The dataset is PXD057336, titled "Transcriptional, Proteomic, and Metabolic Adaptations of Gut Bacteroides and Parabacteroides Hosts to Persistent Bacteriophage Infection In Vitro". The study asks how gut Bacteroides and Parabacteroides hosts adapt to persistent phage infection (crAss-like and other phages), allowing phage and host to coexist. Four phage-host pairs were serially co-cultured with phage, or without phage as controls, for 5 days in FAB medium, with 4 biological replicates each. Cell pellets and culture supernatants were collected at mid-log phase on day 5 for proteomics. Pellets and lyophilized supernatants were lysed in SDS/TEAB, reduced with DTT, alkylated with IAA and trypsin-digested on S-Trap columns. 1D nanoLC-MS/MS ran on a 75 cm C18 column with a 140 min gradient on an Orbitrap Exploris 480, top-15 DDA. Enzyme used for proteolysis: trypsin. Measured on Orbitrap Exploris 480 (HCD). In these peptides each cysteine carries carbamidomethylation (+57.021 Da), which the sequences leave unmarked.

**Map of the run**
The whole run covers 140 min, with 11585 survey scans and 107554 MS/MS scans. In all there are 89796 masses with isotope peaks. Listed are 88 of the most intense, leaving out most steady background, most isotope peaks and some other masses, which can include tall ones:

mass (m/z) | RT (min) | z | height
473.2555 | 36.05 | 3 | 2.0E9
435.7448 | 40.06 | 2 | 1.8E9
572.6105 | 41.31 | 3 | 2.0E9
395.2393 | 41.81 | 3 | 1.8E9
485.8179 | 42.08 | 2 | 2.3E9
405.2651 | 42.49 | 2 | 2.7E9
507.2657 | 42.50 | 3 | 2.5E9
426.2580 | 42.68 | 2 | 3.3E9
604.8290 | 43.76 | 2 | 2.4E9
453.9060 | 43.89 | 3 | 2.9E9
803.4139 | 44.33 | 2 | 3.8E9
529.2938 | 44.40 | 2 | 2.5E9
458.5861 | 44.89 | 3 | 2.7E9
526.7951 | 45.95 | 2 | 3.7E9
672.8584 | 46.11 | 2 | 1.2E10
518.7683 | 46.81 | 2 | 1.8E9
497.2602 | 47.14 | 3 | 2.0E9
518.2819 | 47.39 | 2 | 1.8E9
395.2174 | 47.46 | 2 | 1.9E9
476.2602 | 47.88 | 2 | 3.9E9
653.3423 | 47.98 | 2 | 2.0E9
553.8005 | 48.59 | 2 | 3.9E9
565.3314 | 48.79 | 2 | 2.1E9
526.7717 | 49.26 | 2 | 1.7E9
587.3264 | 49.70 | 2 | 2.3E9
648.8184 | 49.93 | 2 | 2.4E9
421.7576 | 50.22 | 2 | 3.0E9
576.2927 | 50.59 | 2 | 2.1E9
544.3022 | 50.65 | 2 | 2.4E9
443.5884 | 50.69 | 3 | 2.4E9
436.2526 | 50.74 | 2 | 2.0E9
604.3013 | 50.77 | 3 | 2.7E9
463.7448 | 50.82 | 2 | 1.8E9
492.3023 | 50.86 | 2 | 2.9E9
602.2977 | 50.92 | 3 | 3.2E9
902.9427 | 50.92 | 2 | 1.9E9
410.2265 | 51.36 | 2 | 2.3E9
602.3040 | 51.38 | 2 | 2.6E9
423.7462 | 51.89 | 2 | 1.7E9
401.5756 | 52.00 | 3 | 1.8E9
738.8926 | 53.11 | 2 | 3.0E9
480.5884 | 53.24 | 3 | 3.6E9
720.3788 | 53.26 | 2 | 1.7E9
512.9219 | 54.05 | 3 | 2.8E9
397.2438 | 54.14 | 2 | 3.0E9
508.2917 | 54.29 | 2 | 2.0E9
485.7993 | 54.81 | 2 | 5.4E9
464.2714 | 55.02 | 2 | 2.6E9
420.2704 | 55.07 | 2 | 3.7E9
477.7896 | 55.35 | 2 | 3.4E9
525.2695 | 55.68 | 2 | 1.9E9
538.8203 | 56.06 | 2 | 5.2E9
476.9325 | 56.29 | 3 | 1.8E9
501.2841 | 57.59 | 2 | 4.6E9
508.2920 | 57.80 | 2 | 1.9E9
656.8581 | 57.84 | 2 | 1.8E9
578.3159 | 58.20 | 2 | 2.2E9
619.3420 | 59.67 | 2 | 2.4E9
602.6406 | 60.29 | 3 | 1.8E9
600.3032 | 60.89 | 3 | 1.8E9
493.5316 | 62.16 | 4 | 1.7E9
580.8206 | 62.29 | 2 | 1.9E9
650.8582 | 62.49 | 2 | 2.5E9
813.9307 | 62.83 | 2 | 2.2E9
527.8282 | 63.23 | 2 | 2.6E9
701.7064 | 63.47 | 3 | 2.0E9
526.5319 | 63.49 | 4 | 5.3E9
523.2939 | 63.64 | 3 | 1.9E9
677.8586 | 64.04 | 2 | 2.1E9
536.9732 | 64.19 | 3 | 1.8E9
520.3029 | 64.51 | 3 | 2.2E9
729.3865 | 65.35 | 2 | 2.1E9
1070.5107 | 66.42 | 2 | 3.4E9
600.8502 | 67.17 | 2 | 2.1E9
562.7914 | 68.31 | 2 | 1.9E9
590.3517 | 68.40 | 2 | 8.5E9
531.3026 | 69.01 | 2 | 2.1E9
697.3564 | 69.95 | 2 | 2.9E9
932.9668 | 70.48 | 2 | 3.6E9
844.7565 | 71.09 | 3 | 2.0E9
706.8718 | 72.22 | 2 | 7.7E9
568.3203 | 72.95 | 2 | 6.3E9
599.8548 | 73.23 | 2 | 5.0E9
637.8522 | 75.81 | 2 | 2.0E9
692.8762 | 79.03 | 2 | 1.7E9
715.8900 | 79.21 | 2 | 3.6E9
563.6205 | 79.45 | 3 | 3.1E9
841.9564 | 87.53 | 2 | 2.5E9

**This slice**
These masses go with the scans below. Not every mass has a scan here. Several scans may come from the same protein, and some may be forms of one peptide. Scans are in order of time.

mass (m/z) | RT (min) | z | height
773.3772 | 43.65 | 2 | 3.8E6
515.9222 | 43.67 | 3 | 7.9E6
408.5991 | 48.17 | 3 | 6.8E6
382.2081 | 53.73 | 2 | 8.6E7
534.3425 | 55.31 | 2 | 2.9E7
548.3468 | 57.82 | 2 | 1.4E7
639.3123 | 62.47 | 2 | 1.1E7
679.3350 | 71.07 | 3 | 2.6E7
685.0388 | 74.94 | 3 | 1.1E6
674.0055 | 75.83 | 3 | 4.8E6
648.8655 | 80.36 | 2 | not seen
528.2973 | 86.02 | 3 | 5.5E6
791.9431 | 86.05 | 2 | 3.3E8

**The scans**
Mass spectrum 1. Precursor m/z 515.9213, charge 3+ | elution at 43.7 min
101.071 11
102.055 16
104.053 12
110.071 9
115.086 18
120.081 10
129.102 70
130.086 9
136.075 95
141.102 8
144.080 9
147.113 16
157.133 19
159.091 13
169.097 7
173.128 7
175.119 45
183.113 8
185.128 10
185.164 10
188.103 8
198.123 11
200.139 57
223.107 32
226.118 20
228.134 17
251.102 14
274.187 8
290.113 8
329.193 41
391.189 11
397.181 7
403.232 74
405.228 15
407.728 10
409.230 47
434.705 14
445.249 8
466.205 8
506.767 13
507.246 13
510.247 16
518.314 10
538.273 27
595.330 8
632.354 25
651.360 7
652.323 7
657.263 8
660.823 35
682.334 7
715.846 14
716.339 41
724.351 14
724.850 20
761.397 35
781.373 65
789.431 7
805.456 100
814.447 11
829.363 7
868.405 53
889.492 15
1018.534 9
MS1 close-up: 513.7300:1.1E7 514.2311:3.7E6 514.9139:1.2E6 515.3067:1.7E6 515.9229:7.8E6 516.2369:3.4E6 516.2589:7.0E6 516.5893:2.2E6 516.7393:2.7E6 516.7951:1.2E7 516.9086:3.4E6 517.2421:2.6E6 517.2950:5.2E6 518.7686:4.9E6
Putative peptide: PQGNMEKENLMVR [0.99]
Source protein: Carbamoyl-phosphate synthase (Glutamine-hydrolyzing) large subunit (carB, A0AAQ0LNT8, Bacteroides intestinalis)
Assignments:
175.119,y1
274.187,y2
405.228,y3
518.314,y4
632.354,y5
761.397,y6
889.492,y7
445.249,y7++
1018.534,y8
660.823,y11++
724.850,y12++
226.118,b2
397.181,b4
657.263,b6
715.846,y12-H2O++
716.339,y12-NH3++
198.123,a2
510.247,precursor-NH3+++
101.071,imm Q
102.055,imm E
104.053,imm M

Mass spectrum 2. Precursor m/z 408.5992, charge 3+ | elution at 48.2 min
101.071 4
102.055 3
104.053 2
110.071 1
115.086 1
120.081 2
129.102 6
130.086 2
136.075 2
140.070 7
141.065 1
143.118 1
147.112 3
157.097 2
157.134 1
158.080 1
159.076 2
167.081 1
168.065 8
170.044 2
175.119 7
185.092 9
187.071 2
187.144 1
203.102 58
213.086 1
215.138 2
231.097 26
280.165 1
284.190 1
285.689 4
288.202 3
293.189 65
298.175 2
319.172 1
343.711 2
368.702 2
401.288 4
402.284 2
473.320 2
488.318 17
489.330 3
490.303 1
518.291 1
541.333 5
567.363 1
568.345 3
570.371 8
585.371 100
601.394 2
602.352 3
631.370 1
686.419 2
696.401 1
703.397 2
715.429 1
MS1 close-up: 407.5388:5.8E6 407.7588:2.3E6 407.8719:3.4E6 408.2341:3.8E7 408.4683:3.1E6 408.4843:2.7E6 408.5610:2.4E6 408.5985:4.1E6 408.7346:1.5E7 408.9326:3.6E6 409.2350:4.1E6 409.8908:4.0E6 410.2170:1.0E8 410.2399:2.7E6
Putative peptide: KELGILPAVKR [0.90]
Source protein: Carbamoyl-phosphate synthase (Glutamine-hydrolyzing) large subunit (carB, A0AAQ0LNT8, Bacteroides intestinalis)
Assignments:
175.119,y1
402.284,y3
473.320,y4
570.371,y5
285.689,y5++
541.333,b5
102.055,imm E

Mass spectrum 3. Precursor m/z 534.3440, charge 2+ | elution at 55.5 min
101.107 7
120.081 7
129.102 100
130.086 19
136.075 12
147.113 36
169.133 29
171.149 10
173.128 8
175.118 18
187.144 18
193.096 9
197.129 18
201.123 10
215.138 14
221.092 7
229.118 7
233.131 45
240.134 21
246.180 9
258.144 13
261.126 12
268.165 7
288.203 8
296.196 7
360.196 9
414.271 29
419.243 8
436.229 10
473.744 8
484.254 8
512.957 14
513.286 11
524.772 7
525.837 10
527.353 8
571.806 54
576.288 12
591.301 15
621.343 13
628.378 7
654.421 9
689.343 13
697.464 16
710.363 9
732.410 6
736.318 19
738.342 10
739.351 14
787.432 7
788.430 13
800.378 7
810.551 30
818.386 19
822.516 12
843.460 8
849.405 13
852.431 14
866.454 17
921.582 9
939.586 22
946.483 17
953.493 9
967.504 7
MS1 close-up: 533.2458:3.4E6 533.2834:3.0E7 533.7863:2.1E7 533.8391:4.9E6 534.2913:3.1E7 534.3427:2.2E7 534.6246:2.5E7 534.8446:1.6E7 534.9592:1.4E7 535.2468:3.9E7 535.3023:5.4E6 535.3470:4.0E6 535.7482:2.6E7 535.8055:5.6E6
Putative peptide: KELGILPAVK [0.99]
Source protein: Carbamoyl-phosphate synthase (Glutamine-hydrolyzing) large subunit (carB, A0AAQ0LNT8, Bacteroides intestinalis)
Assignments:
147.113,y1
246.180,y2
414.271,y4
527.353,y5
697.464,y7
810.551,y8
939.586,y9
258.144,b2
654.421,b6
822.516,b8
921.582,b9
129.102,y1-H2O
130.086,y1-NH3
240.134,b2-H2O
101.107,a1
525.837,precursor-NH3++
268.165,PAV internal
Apparently also in the isolation window: M(+15.99)IVVPVKEGENIEK (3+, m/z 534.29): b2 261.126, b3 360.196, y6 689.343, y7 818.386, y8 946.483

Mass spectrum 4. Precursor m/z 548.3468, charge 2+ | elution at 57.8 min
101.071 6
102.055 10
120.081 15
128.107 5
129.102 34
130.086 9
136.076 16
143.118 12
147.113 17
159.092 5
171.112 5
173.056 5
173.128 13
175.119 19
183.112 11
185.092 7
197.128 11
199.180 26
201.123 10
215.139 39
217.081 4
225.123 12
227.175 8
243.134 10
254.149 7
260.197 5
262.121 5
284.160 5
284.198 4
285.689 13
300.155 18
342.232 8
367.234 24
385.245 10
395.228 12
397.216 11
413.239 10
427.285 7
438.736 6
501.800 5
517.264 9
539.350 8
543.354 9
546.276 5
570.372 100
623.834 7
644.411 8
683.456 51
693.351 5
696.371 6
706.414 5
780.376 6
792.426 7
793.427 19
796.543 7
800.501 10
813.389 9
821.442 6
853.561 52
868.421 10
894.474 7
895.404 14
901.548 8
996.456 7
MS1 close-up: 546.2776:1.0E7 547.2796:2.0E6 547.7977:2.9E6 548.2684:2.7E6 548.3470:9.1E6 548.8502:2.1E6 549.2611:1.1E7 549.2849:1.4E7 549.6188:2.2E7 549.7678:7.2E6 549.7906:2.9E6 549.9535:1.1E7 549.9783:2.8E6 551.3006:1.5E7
Relative to scan 2, the neutral mass is about 128.10 Da lighter. The peaks in common include scan 2's y1, y5 and y5++. Moved by the same mass: scan 2's b5 to 413.239 (b4 here).
Putative peptide: ELGILPAVKR [0.99]
Source protein: Carbamoyl-phosphate synthase (Glutamine-hydrolyzing) large subunit (carB, A0AAQ0LNT8, Bacteroides intestinalis)
Assignments:
175.119,y1
570.372,y5
285.689,y5++
683.456,y6
342.232,y6++
796.543,y7
853.561,y8
427.285,y8++
243.134,b2
300.155,b3
413.239,b4
225.123,b2-H2O
395.228,b4-H2O
102.055,a1
215.139,a2
385.245,a4
143.118,LG-CO internal
171.112,LG internal
199.180,IL-CO internal
227.175,IL internal
284.198,LGI internal

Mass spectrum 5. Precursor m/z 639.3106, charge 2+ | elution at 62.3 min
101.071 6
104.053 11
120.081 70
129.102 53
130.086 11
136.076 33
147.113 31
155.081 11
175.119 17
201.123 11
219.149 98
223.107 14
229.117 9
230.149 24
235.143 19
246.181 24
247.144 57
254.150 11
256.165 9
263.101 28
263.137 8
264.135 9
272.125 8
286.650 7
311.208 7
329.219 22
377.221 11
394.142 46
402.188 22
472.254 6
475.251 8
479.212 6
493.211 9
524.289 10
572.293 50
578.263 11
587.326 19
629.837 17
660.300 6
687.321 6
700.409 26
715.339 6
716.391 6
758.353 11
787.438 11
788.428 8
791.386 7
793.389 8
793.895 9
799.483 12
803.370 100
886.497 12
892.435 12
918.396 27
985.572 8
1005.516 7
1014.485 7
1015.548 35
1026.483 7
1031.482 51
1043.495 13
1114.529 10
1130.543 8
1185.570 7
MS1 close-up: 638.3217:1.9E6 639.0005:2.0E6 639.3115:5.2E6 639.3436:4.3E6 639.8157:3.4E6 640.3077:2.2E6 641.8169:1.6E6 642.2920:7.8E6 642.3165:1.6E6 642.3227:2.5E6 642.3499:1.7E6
Putative peptide: FVLDPQGNMEK [0.99]
Source protein: Carbamoyl-phosphate synthase (Glutamine-hydrolyzing) large subunit (carB, A0AAQ0LNT8, Bacteroides intestinalis)
Assignments:
147.113,y1
578.263,y5
803.370,y7
402.188,y7++
918.396,y8
1031.482,y9
1130.543,y10
247.144,b2
475.251,b4
129.102,y1-H2O
130.086,y1-NH3
219.149,a2
201.123,LD-CO internal
229.117,LD internal
101.071,imm Q
104.053,imm M
120.081,imm F
Apparently also in the isolation window: TKVPGVFAAGDIADPHYR (3+, m/z 638.67): y1 175.119, b2 230.149, b3 329.219, y4 572.293, y5 687.321, y6 758.353, y9 1043.495, y10 1114.529

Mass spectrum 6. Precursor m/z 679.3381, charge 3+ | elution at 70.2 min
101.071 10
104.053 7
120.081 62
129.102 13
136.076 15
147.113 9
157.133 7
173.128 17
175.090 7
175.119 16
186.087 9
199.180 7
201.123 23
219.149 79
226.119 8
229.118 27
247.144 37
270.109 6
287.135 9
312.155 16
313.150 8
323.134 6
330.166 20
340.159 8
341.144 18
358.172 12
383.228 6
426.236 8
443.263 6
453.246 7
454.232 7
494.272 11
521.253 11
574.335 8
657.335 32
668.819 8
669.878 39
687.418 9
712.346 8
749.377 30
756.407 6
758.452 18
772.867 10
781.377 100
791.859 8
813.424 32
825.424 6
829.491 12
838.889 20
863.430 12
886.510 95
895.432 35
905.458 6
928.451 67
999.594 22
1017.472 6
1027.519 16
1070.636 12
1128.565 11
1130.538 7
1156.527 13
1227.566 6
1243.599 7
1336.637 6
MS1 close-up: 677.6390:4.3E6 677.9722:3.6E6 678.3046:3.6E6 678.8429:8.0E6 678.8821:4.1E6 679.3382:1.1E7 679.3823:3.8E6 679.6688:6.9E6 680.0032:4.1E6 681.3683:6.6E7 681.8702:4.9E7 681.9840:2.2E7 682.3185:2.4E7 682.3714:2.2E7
Against scan 5, the neutral mass is about 758.39 Da heavier. The peaks in common include scan 5's b2. Shifted by that mass, divided by the ion's charge: scan 5's y5 to 1336.637 (y11 here), y7++ to 781.377 (y13++ here).
Putative peptide: FVLDPQGNMEKENLM(+15.99)VR [0.75]; or FVLDPQGNM(+15.99)EKENLMVR [0.10]
Source protein: Carbamoyl-phosphate synthase (Glutamine-hydrolyzing) large subunit (carB, A0AAQ0LNT8, Bacteroides intestinalis)
Assignments for the leading candidate:
175.119,y1
453.246,y7++
1336.637,y11
668.819,y11++
781.377,y13++
838.889,y14++
895.432,y15++
247.144,b2
749.377,y13-CH4SO++
772.867,y13-NH3++
863.430,y15-CH4SO++
219.149,a2
341.144,DPQ internal
454.232,LDPQ internal
101.071,imm Q
104.053,imm M
120.081,imm F
Apparently also in the isolation window: LDTVDGVYGYVR (2+, m/z 678.84): b2 229.118, b3 330.166, y4 494.272, y5 657.335, y6 756.407, y7 813.424, y8 928.451, y9 1027.519, y10 1128.565, y11 1243.599

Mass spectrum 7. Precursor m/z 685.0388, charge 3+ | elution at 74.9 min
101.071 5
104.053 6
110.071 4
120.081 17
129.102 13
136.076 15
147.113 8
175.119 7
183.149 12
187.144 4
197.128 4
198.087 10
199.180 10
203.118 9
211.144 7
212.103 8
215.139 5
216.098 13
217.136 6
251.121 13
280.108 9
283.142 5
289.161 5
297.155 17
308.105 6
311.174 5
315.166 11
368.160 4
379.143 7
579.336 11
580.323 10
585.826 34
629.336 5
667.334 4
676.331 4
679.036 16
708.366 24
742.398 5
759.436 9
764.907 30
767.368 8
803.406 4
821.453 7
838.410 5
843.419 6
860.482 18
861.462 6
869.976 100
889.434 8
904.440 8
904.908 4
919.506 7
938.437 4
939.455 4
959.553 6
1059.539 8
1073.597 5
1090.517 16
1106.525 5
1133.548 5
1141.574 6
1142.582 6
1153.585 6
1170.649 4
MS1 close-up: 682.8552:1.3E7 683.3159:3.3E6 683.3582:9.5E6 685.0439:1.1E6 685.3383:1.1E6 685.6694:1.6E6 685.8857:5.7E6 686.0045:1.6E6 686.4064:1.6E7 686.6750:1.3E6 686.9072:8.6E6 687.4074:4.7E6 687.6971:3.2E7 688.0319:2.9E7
Putative peptide: QSVPILGTSPISIDRAENR [0.50]; or QSVPILGTSPLSIDRAENR [0.50]
Source protein: Carbamoyl-phosphate synthase (Glutamine-hydrolyzing) large subunit (carB, A0AAQ0LNT8, Bacteroides intestinalis)
Assignments for the leading candidate:
175.119,y1
289.161,y2
629.336,y11++
708.366,y13++
764.907,y14++
821.453,y15++
869.976,y16++
580.323,y16+++
919.506,y17++
216.098,b2
315.166,b3
1153.585,y10-NH3
861.462,y16-NH3++
198.087,b2-H2O
297.155,b3-H2O
101.071,a1
679.036,precursor-H2O+++
183.149,PI-CO internal
197.128,VP internal
211.144,PI internal
Apparently also in the isolation window: LSPNVTSIAEIAR (2+, m/z 685.89): y7 759.436, y8 860.482, y9 959.553, y10 1073.597, y11 1170.649

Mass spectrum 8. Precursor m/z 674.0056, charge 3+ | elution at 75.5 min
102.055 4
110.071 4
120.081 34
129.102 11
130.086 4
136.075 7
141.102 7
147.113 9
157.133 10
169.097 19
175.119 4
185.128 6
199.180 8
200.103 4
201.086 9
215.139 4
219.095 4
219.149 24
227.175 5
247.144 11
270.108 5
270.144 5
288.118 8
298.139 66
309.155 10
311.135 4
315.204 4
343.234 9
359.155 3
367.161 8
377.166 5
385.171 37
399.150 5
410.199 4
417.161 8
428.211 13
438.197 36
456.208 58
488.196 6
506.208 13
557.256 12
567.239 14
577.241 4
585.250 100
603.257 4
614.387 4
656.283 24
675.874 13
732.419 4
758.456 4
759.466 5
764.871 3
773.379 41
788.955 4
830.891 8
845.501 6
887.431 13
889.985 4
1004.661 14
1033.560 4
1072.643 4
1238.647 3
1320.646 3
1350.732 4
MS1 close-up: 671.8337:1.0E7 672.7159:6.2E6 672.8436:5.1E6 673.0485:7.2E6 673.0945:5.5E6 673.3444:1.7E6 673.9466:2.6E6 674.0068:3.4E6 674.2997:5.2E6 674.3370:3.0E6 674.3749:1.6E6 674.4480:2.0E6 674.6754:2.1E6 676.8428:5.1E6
Against scan 5, the neutral mass is about 742.39 Da heavier. Recurring here: scan 5's b2. Shifted by that mass, divided by the ion's charge: scan 5's y5 to 1320.646 (y11 here), y7++ to 773.379 (y13++ here).
Putative peptide: FVLDPQGNMEKENLMVR [0.90]
Source protein: Carbamoyl-phosphate synthase (Glutamine-hydrolyzing) large subunit (carB, A0AAQ0LNT8, Bacteroides intestinalis)
Assignments:
175.119,y1
1320.646,y11
773.379,y13++
830.891,y14++
887.431,y15++
247.144,b2
764.871,y13-NH3++
219.149,a2
102.055,imm E
120.081,imm F

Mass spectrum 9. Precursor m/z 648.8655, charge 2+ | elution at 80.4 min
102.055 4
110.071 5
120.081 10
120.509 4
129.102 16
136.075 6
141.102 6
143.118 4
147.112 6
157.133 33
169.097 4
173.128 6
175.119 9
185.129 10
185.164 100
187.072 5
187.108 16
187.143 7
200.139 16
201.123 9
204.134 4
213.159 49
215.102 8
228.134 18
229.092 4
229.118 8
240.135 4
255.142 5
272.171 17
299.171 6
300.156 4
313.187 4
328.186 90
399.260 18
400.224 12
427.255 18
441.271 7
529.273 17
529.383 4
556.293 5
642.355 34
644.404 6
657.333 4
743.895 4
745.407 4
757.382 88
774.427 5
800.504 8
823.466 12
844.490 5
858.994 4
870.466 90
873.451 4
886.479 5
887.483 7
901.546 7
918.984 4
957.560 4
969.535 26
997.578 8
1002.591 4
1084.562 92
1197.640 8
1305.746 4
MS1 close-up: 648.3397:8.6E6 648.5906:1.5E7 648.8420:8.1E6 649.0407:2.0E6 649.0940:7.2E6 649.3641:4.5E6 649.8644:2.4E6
Putative peptide: VLDVIDLEQPR [0.90]
Source protein: Carbamoyl-phosphate synthase (Glutamine-hydrolyzing) large subunit (carB, A0AAQ0LNT8, Bacteroides intestinalis)
Assignments:
175.119,y1
272.171,y2
529.273,y4
642.355,y5
757.382,y6
870.466,y7
969.535,y8
1084.562,y9
1197.640,y10
213.159,b2
328.186,b3
427.255,b4
255.142,y2-NH3
185.164,a2
399.260,a4
187.108,DV-CO internal
201.123,LD-CO internal
215.102,DV internal
229.118,LD internal
441.271,LDVI internal
102.055,imm E
Apparently also in the isolation window: ALDALEGFKGDNIDETTGVDIIKR (4+, m/z 648.34): b2 185.129, b3 300.156, y4 529.383, y5 644.404, y8 901.546, y9 1002.591

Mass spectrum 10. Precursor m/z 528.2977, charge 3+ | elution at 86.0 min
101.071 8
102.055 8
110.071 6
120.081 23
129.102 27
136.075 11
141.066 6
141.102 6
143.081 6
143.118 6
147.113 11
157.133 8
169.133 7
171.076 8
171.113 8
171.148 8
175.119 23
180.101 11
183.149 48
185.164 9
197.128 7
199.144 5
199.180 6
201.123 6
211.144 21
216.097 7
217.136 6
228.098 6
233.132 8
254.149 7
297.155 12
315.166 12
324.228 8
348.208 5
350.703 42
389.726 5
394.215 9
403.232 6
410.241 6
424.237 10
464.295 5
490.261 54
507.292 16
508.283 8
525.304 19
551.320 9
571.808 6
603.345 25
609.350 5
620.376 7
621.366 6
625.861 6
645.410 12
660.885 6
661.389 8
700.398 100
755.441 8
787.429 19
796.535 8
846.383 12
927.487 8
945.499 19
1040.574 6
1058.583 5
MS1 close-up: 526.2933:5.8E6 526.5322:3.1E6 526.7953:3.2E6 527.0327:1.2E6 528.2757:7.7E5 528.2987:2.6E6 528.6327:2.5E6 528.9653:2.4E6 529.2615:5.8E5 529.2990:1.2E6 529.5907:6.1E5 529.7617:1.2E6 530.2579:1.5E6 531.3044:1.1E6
Putative peptide: QSVPILGTSPISIDR [0.50]; or QSVPILGTSPLSIDR [0.50]
Source protein: Carbamoyl-phosphate synthase (Glutamine-hydrolyzing) large subunit (carB, A0AAQ0LNT8, Bacteroides intestinalis)
Assignments for the leading candidate:
175.119,y1
403.232,y3
490.261,y4
603.345,y5
700.398,y6
350.703,y6++
787.429,y7
394.215,y7++
945.499,y9
1058.583,y10
216.097,b2
315.166,b3
525.304,b5
927.487,y9-H2O
1040.574,y10-H2O
625.861,y12-H2O++
297.155,b3-H2O
507.292,b5-H2O
620.376,b6-H2O
101.071,a1
143.118,LG-CO internal
169.133,VP-CO internal
171.113,LG internal
183.149,PI-CO internal
197.128,VP internal
201.123,IS internal
211.144,PI internal
324.228,PIL internal

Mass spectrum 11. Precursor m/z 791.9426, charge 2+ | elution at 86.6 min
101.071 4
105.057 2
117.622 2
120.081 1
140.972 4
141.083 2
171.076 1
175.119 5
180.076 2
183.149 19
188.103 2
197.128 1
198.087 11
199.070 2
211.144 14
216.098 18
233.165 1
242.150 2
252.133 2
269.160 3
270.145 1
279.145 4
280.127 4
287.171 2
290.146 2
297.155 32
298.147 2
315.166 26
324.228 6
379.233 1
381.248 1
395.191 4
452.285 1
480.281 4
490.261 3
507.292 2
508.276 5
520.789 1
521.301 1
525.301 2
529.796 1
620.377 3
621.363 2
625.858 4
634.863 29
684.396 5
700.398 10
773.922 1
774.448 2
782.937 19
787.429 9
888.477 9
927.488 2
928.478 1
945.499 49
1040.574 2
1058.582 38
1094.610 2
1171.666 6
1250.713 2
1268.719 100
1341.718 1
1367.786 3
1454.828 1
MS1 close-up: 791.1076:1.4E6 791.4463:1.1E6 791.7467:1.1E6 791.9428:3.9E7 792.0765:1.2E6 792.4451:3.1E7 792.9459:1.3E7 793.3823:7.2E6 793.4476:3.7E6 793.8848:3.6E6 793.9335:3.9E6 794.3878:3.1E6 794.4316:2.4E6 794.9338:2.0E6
Putative peptide: QSVPILGTSPISIDR [0.50]; or QSVPILGTSPLSIDR [0.50]
Source protein: Carbamoyl-phosphate synthase (Glutamine-hydrolyzing) large subunit (carB, A0AAQ0LNT8, Bacteroides intestinalis)
Assignments for the leading candidate:
175.119,y1
290.146,y2
490.261,y4
700.398,y6
787.429,y7
888.477,y8
945.499,y9
1058.582,y10
529.796,y10++
1171.666,y11
1268.719,y12
634.863,y12++
1367.786,y13
684.396,y13++
1454.828,y14
216.098,b2
315.166,b3
525.301,b5
927.488,y9-H2O
928.478,y9-NH3
1040.574,y10-H2O
520.789,y10-H2O++
1250.713,y12-H2O
625.858,y12-H2O++
198.087,b2-H2O
199.070,b2-NH3
297.155,b3-H2O
395.191,b4-NH3
507.292,b5-H2O
508.276,b5-NH3
620.377,b6-H2O
621.363,b6-NH3
101.071,a1
188.103,a2
287.171,a3
782.937,precursor-H2O++
183.149,PI-CO internal
197.128,VP internal
211.144,PI internal
324.228,PIL internal
381.248,PILG internal

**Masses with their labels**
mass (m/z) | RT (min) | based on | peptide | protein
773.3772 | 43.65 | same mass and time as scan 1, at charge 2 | PQGNMEKENLMVR | carB
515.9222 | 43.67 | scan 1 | PQGNMEKENLMVR | carB
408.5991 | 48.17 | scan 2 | KELGILPAVKR | carB
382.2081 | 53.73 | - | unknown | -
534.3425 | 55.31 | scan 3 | KELGILPAVK | carB
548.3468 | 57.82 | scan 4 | ELGILPAVKR | carB
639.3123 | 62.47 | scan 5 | FVLDPQGNMEK | carB
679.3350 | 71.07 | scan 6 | FVLDPQGNMEKENLM(+15.99)VR (site uncertain) | carB
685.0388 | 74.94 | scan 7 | QSVPILGTSPISIDRAENR (I or L uncertain) | carB
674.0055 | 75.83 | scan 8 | FVLDPQGNMEKENLMVR | carB
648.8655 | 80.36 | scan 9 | VLDVIDLEQPR | carB
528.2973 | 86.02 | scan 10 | QSVPILGTSPISIDR (I or L uncertain) | carB
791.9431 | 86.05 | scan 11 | QSVPILGTSPISIDR (I or L uncertain) | carB

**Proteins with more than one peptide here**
- Scans 1, 2, 3, 4, 5, 6, 7, 8, 9, 10 and 11: 9 peptides of Carbamoyl-phosphate synthase (Glutamine-hydrolyzing) large subunit (carB, A0AAQ0LNT8, Bacteroides intestinalis). These scans cover residues 494-510, 514-524, 623-633 and 654-672 of its 1072 residues.